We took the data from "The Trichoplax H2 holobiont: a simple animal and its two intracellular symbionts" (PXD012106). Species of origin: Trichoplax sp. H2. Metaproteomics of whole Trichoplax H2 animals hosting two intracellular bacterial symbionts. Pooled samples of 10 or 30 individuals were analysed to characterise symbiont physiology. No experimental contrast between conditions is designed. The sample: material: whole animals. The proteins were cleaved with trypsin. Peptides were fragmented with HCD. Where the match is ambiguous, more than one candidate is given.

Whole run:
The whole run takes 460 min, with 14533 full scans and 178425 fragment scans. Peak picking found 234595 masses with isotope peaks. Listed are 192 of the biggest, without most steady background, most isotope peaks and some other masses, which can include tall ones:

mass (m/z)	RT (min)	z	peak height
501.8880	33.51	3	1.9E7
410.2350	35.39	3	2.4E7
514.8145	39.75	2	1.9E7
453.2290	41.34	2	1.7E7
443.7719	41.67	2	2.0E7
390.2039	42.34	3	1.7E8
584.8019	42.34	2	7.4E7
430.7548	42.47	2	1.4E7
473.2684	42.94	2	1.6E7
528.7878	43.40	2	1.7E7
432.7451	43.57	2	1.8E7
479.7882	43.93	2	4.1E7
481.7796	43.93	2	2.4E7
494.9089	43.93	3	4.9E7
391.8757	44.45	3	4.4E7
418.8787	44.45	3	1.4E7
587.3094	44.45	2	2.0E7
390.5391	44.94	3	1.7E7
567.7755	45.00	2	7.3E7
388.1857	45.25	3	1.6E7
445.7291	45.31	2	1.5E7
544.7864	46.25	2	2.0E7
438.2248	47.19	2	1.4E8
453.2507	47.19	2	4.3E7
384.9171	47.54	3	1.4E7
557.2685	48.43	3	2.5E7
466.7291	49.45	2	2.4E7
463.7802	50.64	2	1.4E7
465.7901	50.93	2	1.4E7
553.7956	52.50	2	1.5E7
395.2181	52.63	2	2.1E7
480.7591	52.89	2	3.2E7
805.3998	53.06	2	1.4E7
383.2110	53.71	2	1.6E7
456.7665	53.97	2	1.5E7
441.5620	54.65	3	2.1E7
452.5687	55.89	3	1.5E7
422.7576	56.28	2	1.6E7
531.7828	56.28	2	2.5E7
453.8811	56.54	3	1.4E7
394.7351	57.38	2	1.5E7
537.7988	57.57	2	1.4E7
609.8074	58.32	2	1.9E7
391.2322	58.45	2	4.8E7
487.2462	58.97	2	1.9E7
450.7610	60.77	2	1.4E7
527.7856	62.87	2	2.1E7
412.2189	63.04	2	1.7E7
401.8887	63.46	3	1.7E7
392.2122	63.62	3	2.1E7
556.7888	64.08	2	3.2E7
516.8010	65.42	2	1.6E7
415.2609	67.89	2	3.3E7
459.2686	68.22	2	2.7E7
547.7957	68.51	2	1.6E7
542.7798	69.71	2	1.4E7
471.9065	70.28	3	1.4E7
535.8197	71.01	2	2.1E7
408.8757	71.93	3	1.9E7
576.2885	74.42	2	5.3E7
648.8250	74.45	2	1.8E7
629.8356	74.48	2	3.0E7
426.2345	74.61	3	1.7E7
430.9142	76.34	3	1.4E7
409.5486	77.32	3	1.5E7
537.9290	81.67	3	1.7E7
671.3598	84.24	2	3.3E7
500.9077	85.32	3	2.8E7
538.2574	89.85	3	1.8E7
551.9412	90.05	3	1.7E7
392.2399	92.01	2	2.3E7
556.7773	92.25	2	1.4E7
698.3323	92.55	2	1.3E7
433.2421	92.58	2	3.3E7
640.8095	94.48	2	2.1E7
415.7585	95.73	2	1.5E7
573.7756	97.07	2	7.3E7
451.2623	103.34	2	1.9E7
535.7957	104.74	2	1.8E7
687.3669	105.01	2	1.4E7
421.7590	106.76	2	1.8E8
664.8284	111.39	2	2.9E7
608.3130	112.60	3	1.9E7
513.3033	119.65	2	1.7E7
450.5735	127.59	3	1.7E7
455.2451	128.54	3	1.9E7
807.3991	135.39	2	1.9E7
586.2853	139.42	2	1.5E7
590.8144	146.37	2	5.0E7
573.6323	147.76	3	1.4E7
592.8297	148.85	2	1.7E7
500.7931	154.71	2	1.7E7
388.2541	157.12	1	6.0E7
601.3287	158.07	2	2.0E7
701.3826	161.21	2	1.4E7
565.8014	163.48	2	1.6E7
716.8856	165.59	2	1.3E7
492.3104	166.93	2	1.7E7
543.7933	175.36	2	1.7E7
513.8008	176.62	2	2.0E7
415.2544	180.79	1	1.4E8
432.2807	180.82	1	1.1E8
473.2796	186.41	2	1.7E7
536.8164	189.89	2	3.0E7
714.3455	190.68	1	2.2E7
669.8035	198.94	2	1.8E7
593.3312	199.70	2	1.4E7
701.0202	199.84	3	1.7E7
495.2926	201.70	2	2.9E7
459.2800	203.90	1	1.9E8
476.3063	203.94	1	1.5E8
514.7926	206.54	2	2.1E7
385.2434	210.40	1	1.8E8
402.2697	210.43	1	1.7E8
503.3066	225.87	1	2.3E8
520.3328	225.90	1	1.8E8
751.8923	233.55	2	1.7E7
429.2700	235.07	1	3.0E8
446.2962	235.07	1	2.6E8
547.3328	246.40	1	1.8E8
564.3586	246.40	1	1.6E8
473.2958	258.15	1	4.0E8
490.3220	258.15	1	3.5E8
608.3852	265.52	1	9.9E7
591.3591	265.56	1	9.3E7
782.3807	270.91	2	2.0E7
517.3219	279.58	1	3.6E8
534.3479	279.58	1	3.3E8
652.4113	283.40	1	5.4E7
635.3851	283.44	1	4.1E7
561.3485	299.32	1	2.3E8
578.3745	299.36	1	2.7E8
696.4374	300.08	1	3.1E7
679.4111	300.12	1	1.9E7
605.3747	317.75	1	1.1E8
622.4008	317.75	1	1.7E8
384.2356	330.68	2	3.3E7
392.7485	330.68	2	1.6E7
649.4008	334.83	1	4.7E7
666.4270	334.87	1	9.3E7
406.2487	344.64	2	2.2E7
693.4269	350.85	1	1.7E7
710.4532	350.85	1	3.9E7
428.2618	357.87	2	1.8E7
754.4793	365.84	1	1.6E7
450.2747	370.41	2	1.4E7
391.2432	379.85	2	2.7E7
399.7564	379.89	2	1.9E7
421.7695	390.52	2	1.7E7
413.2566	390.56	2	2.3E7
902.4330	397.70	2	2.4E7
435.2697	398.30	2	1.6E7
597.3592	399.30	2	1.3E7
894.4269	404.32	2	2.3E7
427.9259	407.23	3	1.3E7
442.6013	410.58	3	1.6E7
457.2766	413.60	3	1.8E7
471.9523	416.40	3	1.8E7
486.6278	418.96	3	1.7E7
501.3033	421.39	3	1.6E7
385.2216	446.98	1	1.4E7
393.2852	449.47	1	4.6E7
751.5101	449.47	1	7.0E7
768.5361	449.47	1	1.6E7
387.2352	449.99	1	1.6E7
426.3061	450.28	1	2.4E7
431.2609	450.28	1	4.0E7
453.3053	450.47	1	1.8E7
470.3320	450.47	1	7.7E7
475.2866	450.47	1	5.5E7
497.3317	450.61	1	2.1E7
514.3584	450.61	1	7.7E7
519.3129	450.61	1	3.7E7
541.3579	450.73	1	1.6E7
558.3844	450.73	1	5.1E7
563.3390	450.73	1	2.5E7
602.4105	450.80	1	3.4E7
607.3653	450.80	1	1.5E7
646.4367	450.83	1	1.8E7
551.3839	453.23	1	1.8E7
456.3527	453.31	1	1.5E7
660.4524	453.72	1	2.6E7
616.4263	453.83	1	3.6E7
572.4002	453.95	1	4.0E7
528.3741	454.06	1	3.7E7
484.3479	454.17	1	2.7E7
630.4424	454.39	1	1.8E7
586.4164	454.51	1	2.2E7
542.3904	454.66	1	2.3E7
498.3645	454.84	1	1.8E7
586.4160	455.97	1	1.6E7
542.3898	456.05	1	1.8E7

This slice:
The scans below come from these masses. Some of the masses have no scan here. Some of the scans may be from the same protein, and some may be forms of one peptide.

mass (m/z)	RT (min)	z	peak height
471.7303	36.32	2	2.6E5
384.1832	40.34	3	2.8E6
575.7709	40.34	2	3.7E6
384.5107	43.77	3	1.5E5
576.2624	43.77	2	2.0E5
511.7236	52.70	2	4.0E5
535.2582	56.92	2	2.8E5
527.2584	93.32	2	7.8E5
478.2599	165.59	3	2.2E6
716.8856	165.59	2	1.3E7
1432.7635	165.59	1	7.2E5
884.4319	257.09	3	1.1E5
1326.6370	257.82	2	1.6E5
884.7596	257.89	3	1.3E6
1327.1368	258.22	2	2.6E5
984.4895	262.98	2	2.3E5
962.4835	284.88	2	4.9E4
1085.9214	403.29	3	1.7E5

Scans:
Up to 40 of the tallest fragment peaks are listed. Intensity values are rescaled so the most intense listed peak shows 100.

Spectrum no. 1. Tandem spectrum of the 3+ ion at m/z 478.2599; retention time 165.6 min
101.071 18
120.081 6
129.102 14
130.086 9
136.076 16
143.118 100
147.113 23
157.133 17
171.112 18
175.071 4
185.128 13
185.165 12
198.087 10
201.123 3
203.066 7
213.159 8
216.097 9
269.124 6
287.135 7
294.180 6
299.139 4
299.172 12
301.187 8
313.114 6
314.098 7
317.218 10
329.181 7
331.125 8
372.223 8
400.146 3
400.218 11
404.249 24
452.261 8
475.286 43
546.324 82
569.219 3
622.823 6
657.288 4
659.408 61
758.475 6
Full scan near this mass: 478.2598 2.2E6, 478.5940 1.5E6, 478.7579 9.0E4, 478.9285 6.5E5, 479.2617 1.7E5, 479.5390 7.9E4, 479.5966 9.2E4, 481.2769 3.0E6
Assigned peaks: 147.113 (y1); 317.218 (y3); 404.249 (y4); 475.286 (y5); 546.324 (y6); 659.408 (y7); 758.475 (y8); 171.112 (b2); 299.172 (b3); 129.102 (y1-H2O); 130.086 (y1-NH3); 622.823 (y13-H2O(2+)); 657.288 (b7-H2O); 143.118 (a2); 157.133 (int(LA-CO)); 175.071 (int(SS)); 185.128 (int(LA)); 185.165 (int(VL-CO)); 198.087 (int(QS-H2O)); 203.066 (int(SD)); 213.159 (int(VL)); 216.097 (int(QS)); 287.135 (int(AASG)); 313.114 (int(QSD-H2O)); 329.181 (int(IQS)); 331.125 (int(QSD)); 101.071 (imm(Q))
Best candidate: GIQSDSSVLAASGIK - 99%

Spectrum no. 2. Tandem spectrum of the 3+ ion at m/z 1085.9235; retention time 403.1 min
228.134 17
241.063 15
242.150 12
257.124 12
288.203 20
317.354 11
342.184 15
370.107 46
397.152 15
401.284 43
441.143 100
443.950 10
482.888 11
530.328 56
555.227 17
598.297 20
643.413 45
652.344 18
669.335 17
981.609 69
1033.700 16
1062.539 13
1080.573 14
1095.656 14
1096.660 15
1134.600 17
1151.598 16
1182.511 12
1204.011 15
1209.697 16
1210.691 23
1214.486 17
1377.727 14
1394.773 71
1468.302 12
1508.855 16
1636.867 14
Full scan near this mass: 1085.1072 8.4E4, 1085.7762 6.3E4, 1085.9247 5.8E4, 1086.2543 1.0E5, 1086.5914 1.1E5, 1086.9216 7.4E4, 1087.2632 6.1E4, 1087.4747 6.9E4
Assigned peaks: 288.203 (y2); 401.284 (y3); 530.328 (y4); 643.413 (y5); 981.609 (y8); 1095.656 (y9); 1209.697 (y10); 1394.773 (y12); 242.150 (b2); 1080.573 (b10); 1151.598 (b11); 1377.727 (y12-NH3); 652.344 (b6-H2O); 1062.539 (b10-H2O); 228.134 (int(VQ)); 257.124 (int(QQ)); 342.184 (int(PML)); 598.297 (int(PMLQQ)); 1096.660 (y9 13C); 1210.691 (y10 13C)
Best candidate: QIVQSNPEALAPMLQQLGQNNPQLLELIR - 90%

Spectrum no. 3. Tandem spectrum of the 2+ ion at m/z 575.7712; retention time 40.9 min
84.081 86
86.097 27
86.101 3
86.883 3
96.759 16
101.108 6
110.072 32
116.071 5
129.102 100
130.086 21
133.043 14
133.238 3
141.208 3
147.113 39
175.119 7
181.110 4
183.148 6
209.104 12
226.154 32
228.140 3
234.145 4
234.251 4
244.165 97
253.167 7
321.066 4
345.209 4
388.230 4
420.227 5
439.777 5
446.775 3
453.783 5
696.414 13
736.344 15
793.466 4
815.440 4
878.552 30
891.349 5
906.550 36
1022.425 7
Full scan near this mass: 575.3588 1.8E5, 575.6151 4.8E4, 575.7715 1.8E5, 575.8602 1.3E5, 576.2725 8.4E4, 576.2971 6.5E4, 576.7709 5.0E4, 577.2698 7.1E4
Assigned peaks: 147.113 (y1); 420.227 (y3); 736.344 (y6); 1022.425 (y9); 891.349 (b8); 129.102 (y1-H2O); 130.086 (y1-NH3); 101.108 (a1); 84.081 (imm(K-NH3)); 86.097 (imm(L/I)); 133.043 (imm(C(cam)))
Best candidate: KGNDGVC[Carbamidomethyl]C[Carbamidomethyl]IK - 99%

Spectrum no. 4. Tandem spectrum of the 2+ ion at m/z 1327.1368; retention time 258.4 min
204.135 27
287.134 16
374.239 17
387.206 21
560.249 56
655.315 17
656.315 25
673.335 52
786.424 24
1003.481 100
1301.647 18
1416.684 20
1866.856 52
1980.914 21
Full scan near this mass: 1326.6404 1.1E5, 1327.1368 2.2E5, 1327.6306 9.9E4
Assigned peaks: 204.135 (y2); 374.239 (y4); 1003.481 (y10); 1301.647 (y13); 1416.684 (y14); 1866.856 (y18); 287.134 (b3); 560.249 (b5); 673.335 (b6); 786.424 (b7); 655.315 (b6-H2O); 656.315 (b6-NH3); 387.206 (int(C[Carbamidomethyl]LI))
Best candidate: TGQC[Carbamidomethyl]LIIGTYEN[Deamidated]GIQPGEC[Carbamidomethyl]SVAVGK selected as M+1 - 90%

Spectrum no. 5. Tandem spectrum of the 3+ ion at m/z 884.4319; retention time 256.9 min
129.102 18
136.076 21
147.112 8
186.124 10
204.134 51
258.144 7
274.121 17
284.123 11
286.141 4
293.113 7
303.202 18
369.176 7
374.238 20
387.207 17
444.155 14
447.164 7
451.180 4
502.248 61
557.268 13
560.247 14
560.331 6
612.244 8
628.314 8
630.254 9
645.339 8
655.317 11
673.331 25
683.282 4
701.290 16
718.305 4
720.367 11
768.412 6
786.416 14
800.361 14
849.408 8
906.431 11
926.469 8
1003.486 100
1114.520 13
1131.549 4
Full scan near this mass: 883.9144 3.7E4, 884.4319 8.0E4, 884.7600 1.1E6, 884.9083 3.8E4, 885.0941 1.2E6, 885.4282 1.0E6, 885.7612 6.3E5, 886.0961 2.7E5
Assigned peaks: 147.112 (y1); 204.134 (y2); 303.202 (y3); 374.238 (y4); 720.367 (y7); 849.408 (y8); 906.431 (y9); 1003.486 (y10); 502.248 (y10(2+)); 1131.549 (y11); 447.164 (b4); 560.247 (b5); 673.331 (b6); 786.416 (b7); 129.102 (y1-H2O); 186.124 (y2-H2O); 1114.520 (y11-NH3); 557.268 (y11-H2O(2+)); 655.317 (b6-H2O); 768.412 (b7-H2O); 926.469 (b9-H2O); 645.339 (a6); 258.144 (int(SVA)); 274.121 (int(C[Carbamidomethyl]L)); 284.123 (int(PGE)); 293.113 (int(YE)); 387.207 (int(C[Carbamidomethyl]LI)); 444.155 (int(PGEC[Carbamidomethyl])); 451.180 (int(GTYE)); 630.254 (int(PGEC[Carbamidomethyl]SV)); 136.076 (imm(Y))
Best candidate: TGQC[Carbamidomethyl]LIIGTYENGIQPGEC[Carbamidomethyl]SVAVGK - 99%

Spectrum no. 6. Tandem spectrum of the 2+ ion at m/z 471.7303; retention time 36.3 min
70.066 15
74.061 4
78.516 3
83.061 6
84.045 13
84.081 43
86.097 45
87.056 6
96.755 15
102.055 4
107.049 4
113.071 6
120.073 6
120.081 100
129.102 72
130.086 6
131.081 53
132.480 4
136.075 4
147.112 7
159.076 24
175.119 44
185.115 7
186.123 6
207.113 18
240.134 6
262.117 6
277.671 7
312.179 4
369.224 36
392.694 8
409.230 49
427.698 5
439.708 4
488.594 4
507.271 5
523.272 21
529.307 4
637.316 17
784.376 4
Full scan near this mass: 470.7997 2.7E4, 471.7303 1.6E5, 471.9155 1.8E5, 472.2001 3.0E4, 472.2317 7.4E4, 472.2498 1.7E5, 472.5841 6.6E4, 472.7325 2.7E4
Assigned peaks: 175.119 (y1); 312.179 (y2); 409.230 (y3); 523.272 (y4); 637.316 (y5); 784.376 (y6); 392.694 (y6(2+)); 159.076 (b2); 427.698 (y7-NH3(2+)); 131.081 (a2); 262.117 (int(FN)); 70.066 (imm(P)); 87.056 (imm(N)); 120.081 (imm(F))
Best candidate: ASFNNPHR - 99%

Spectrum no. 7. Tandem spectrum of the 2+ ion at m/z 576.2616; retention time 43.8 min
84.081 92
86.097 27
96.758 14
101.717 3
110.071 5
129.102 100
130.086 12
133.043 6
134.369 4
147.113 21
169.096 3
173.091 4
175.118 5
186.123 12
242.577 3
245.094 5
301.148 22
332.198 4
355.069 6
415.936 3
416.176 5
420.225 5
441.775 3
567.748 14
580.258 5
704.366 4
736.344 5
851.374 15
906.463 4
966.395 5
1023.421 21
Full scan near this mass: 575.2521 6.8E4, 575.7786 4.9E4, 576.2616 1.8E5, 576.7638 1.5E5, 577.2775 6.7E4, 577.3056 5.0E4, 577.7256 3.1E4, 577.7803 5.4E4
Against scan 3, this peptide measures about 0.98 Da heavier. The peaks in common include scan 3's y1, y3 and y6. Moved by the same mass: scan 3's y9 to 1023.421.
Assigned peaks: 147.113 (y1); 420.225 (y3); 580.258 (y4); 736.344 (y6); 851.374 (y7); 966.395 (y8); 1023.421 (y9); 186.123 (b2); 301.148 (b3); 416.176 (b4); 129.102 (y1-H2O); 130.086 (y1-NH3); 169.096 (b2-NH3); 567.748 (p-NH3(2+)); 84.081 (imm(K-NH3)); 86.097 (imm(L/I)); 133.043 (imm(C(cam)))
Best candidate: KGN[Deamidated]DGVC[Carbamidomethyl]C[Carbamidomethyl]IK - 99%

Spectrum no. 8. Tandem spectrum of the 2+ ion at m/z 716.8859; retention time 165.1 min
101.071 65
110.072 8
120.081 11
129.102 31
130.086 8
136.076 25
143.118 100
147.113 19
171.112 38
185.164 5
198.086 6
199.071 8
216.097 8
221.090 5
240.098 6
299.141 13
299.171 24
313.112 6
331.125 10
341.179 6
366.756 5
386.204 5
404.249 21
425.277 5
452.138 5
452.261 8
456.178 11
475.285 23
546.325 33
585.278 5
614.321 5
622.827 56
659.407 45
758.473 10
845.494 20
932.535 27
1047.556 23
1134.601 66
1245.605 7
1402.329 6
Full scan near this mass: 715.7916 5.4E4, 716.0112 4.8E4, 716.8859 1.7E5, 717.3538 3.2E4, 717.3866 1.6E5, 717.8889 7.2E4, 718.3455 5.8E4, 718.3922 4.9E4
Same neutral mass as scan 1, at another charge and at about the same time. Shared peaks include scan 1's b2, b3, y1, y4, y5, y6, y7 and y8.
Assigned peaks: 147.113 (y1); 404.249 (y4); 475.285 (y5); 546.325 (y6); 659.407 (y7); 758.473 (y8); 845.494 (y9); 932.535 (y10); 1047.556 (y11); 1134.601 (y12); 171.112 (b2); 299.171 (b3); 386.204 (b4); 129.102 (y1-H2O); 130.086 (y1-NH3); 622.827 (y13-H2O(2+)); 143.118 (a2); 198.086 (int(QS-H2O)); 216.097 (int(QS)); 313.112 (int(QSD-H2O)); 331.125 (int(QSD)); 101.071 (imm(Q))
Best candidate: GIQSDSSVLAASGIK - 99%

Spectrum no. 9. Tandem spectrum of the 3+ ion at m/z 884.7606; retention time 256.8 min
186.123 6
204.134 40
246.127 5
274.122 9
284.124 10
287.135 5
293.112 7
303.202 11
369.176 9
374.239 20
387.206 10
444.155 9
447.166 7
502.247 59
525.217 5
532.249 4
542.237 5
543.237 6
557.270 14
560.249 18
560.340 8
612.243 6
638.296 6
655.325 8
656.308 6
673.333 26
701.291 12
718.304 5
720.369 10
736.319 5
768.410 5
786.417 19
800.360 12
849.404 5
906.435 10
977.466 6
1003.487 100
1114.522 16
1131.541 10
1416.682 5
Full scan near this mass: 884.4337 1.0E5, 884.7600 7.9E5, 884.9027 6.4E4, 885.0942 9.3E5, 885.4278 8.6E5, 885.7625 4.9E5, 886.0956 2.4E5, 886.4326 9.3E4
Relative to scan 5, this peptide measures about 0.99 Da heavier. Shared peaks include that scan's y2, y3, y4, y7, y9, y10, y10(2+) and y11.
Assigned peaks: 204.134 (y2); 303.202 (y3); 374.239 (y4); 560.340 (y6); 720.369 (y7); 906.435 (y9); 1003.487 (y10); 502.247 (y10(2+)); 1131.541 (y11); 1416.682 (y14); 287.135 (b3); 447.166 (b4); 560.249 (b5); 673.333 (b6); 786.417 (b7); 186.123 (y2-H2O); 1114.522 (y11-NH3); 557.270 (y11-H2O(2+)); 542.237 (b5-H2O); 655.325 (b6-H2O); 656.308 (b6-NH3); 768.410 (b7-H2O); 246.127 (int(C[Carbamidomethyl]L-CO)); 274.122 (int(C[Carbamidomethyl]L)); 284.124 (int(PGE)); 293.112 (int(YE)); 387.206 (int(C[Carbamidomethyl]LI)); 444.155 (int(PGEC[Carbamidomethyl]))
Best candidate: TGQC[Carbamidomethyl]LIIGTYEN[Deamidated]GIQPGEC[Carbamidomethyl]SVAVGK - 95%

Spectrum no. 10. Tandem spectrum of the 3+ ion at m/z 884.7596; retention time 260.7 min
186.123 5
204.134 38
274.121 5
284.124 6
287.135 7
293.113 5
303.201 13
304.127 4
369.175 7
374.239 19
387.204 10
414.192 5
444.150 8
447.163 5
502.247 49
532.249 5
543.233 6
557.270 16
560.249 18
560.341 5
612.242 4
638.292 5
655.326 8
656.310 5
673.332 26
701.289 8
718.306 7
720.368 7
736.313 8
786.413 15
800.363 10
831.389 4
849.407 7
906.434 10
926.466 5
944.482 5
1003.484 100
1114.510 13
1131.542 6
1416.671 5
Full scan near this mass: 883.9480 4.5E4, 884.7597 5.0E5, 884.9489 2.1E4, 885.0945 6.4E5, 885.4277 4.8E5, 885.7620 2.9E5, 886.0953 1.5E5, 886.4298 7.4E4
Same precursor as scan 9, but 4 min later. Shared peaks include scan 9's y4, y6, y7, y9, y10, y10(2+), y11 and y14.
Assigned peaks: 204.134 (y2); 303.201 (y3); 374.239 (y4); 560.341 (y6); 720.368 (y7); 849.407 (y8); 906.434 (y9); 1003.484 (y10); 502.247 (y10(2+)); 1131.542 (y11); 1416.671 (y14); 287.135 (b3); 447.163 (b4); 560.249 (b5); 673.332 (b6); 786.413 (b7); 944.482 (b9); 186.123 (y2-H2O); 831.389 (y8-H2O); 1114.510 (y11-NH3); 557.270 (y11-H2O(2+)); 655.326 (b6-H2O); 656.310 (b6-NH3); 926.466 (b9-H2O); 274.121 (int(C[Carbamidomethyl]L)); 284.124 (int(PGE)); 293.113 (int(YE)); 387.204 (int(C[Carbamidomethyl]LI)); 444.150 (int(PGEC[Carbamidomethyl]))
Best candidate: TGQC[Carbamidomethyl]LIIGTYEN[Deamidated]GIQPGEC[Carbamidomethyl]SVAVGK - 95%

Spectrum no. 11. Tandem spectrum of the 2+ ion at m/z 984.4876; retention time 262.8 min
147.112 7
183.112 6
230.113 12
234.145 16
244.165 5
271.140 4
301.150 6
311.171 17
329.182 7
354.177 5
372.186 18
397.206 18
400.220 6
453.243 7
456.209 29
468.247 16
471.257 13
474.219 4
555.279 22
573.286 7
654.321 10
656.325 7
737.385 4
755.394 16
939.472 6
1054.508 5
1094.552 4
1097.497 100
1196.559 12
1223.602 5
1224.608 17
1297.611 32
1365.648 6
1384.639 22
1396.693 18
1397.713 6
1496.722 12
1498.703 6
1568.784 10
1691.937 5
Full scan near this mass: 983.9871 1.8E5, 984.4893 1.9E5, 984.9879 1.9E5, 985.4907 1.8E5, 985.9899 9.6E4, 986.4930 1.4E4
Assigned peaks: 147.112 (y1); 234.145 (y2); 397.206 (y3); 468.247 (y4); 654.321 (y5); 1223.602 (y11); 1496.722 (y13); 183.112 (b2-H2O); 1297.611 (b13-NH3)
Best candidate: VTEAAIC[Carbamidomethyl]GLDGNLWAYSK - 90%

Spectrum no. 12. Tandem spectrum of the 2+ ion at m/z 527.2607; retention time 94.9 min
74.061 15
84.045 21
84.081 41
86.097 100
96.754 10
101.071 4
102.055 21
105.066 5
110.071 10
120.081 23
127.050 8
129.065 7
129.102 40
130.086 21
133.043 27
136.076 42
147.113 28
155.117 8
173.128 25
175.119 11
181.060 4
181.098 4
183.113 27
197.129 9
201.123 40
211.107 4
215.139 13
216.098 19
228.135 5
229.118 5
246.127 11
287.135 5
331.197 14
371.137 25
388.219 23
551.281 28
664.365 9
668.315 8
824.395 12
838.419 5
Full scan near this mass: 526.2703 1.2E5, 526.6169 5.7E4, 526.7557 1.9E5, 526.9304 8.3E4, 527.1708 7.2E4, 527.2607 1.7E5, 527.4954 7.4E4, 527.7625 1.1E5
Assigned peaks: 147.113 (y1); 331.197 (y3); 388.219 (y4); 551.281 (y5); 664.365 (y6); 824.395 (y7); 229.118 (b2); 129.102 (y1-H2O); 130.086 (y1-NH3); 211.107 (b2-H2O); 371.137 (b3-H2O); 102.055 (a1); 201.123 (a2); 84.045 (imm(E-H2O)); 84.081 (imm(K-NH3)); 86.097 (imm(L/I)); 133.043 (imm(C(cam))); 136.076 (imm(Y))
Best candidate: EVC[Carbamidomethyl]IYGPSK selected as M+1 - 90%

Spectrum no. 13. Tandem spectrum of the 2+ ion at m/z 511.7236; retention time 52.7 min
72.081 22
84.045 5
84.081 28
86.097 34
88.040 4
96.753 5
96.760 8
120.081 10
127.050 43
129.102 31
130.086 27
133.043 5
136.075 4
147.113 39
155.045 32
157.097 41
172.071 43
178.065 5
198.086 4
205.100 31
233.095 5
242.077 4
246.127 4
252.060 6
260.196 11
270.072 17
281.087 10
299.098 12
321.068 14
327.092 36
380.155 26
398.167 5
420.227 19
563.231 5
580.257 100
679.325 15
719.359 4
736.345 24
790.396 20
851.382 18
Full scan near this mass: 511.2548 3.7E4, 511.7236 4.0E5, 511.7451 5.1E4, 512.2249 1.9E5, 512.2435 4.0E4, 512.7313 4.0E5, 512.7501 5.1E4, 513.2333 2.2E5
Compared with scan 3, this peptide measures about 128.10 Da lighter. Recurring here: that scan's y1, y3 and y6.
Assigned peaks: 147.113 (y1); 260.196 (y2); 420.227 (y3); 580.257 (y4); 679.325 (y5); 736.345 (y6); 172.071 (b2); 129.102 (y1-H2O); 130.086 (y1-NH3); 563.231 (y4-NH3); 155.045 (b2-NH3); 270.072 (b3-NH3); 327.092 (b4-NH3); 157.097 (int(GV)); 321.068 (int(C[Carbamidomethyl]C[Carbamidomethyl])); 72.081 (imm(V)); 84.081 (imm(K-NH3)); 86.097 (imm(L/I)); 88.040 (imm(D)); 133.043 (imm(C(cam)))
Best candidate: GNDGVC[Carbamidomethyl]C[Carbamidomethyl]IK - 99%

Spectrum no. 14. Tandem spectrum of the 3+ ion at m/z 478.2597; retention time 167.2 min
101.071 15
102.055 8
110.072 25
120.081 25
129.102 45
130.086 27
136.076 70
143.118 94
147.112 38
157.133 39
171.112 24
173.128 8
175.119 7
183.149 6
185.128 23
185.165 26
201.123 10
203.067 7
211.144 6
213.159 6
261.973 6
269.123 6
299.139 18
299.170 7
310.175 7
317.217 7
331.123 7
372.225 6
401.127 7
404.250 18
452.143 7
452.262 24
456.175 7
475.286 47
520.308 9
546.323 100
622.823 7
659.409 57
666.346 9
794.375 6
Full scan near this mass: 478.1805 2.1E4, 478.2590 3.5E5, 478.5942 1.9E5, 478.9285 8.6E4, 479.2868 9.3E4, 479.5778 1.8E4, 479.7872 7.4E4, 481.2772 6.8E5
Same neutral mass as scan 8, in a different charge state, but 2 min later. Shared peaks include that scan's b2, b3, y1, y4, y5, y6 and y7.
Assigned peaks: 147.112 (y1); 317.217 (y3); 404.250 (y4); 475.286 (y5); 546.323 (y6); 659.409 (y7); 171.112 (b2); 299.170 (b3); 129.102 (y1-H2O); 130.086 (y1-NH3); 622.823 (y13-H2O(2+)); 143.118 (a2); 157.133 (int(LA-CO)); 185.128 (int(LA)); 185.165 (int(VL-CO)); 203.067 (int(SD)); 213.159 (int(VL)); 331.123 (int(QSD)); 101.071 (imm(Q))
Best candidate: GIQSDSSVLAASGIK - 99%

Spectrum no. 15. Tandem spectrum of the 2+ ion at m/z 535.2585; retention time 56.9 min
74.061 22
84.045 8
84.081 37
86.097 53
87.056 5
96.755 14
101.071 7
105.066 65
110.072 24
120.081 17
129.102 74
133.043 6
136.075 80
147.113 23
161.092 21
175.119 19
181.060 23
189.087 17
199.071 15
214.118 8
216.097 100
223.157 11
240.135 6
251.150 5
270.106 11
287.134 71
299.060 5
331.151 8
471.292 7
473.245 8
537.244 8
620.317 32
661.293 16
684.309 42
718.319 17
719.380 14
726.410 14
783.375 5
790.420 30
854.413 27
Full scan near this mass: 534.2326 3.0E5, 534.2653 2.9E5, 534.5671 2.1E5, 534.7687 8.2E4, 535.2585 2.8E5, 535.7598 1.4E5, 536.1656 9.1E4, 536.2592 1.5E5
Assigned peaks: 175.119 (y1); 537.244 (y4); 684.309 (y5); 783.375 (y6); 854.413 (y7); 216.097 (b2); 287.134 (b3); 473.245 (y4-CH4SO); 620.317 (y5-CH4SO); 719.380 (y6-CH4SO); 790.420 (y7-CH4SO); 199.071 (b2-NH3); 270.106 (b3-NH3); 84.045 (imm(Q-NH3)); 101.071 (imm(Q)); 120.081 (imm(F))
Best candidate: SQAVFSQM[Oxidation]R - 99%

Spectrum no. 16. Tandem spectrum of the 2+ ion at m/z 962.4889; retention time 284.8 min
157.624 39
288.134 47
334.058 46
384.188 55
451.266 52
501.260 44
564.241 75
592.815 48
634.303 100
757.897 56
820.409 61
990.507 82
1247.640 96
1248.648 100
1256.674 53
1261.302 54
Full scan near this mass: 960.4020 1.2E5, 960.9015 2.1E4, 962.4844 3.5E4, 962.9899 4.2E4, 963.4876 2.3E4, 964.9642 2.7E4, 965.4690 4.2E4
Assigned peaks: 634.303 (y5); 820.409 (y7); 990.507 (y9); 1247.640 (y12); 757.897 (y15(2+)); 564.241 (b7); 1248.648 (y12 13C)
Best candidate: [Gln->pyro-Glu]-QSPGGPGLGSLGISVTQEEK - 90%

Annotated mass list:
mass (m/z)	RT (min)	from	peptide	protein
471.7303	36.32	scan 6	ASFNNPHR	UV excision repair protein RAD23 (B3S2J7)
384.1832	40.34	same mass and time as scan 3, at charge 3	KGNDGVC[Carbamidomethyl]C[Carbamidomethyl]IK	Profilin (B3RIX1)
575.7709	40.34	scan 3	KGNDGVC[Carbamidomethyl]C[Carbamidomethyl]IK	Profilin (B3RIX1)
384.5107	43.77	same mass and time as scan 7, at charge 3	KGN[Deamidated]DGVC[Carbamidomethyl]C[Carbamidomethyl]IK	Profilin (B3RIX1)
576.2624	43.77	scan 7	KGN[Deamidated]DGVC[Carbamidomethyl]C[Carbamidomethyl]IK	Profilin (B3RIX1)
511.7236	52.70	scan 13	GNDGVC[Carbamidomethyl]C[Carbamidomethyl]IK	Profilin (B3RIX1)
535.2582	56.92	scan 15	SQAVFSQM[Oxidation]R	UV excision repair protein RAD23 (B3S2J7)
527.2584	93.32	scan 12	EVC[Carbamidomethyl]IYGPSK selected as M+1	K Homology domain-containing protein (B3SCJ7)
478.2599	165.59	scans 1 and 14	GIQSDSSVLAASGIK	Profilin (B3RIX1)
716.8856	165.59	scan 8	GIQSDSSVLAASGIK	Profilin (B3RIX1)
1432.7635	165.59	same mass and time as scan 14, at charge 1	GIQSDSSVLAASGIK	Profilin (B3RIX1)
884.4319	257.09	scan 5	TGQC[Carbamidomethyl]LIIGTYENGIQPGEC[Carbamidomethyl]SVAVGK	Profilin (B3RIX1)
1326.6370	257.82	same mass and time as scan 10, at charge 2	TGQC[Carbamidomethyl]LIIGTYEN[Deamidated]GIQPGEC[Carbamidomethyl]SVAVGK	Profilin (B3RIX1)
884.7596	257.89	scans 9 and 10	TGQC[Carbamidomethyl]LIIGTYEN[Deamidated]GIQPGEC[Carbamidomethyl]SVAVGK	Profilin (B3RIX1)
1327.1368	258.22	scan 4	TGQC[Carbamidomethyl]LIIGTYEN[Deamidated]GIQPGEC[Carbamidomethyl]SVAVGK selected as M+1	Profilin (B3RIX1)
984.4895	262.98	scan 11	VTEAAIC[Carbamidomethyl]GLDGNLWAYSK	Profilin (B3RIX1)
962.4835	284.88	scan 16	[Gln->pyro-Glu]-QSPGGPGLGSLGISVTQEEK	UV excision repair protein RAD23 (B3S2J7)
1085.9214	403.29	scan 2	QIVQSNPEALAPMLQQLGQNNPQLLELIR	UV excision repair protein RAD23 (B3S2J7)

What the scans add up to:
- Scans 1, 3, 4, 5, 7, 8, 9, 10, 11, 13 and 14: 5 peptides of Profilin (TRIADDRAFT_35180, B3RIX1, Trichoplax adhaerens). These scans cover residues 17-34, 49-63 and 84-118 of its 128 residues.
- Scans 2, 6, 15 and 16: 4 peptides of UV excision repair protein RAD23 (TRIADDRAFT_58050, B3S2J7, Trichoplax adhaerens). These scans cover residues 181-188, 255-292 and 328-347 of its 387 residues.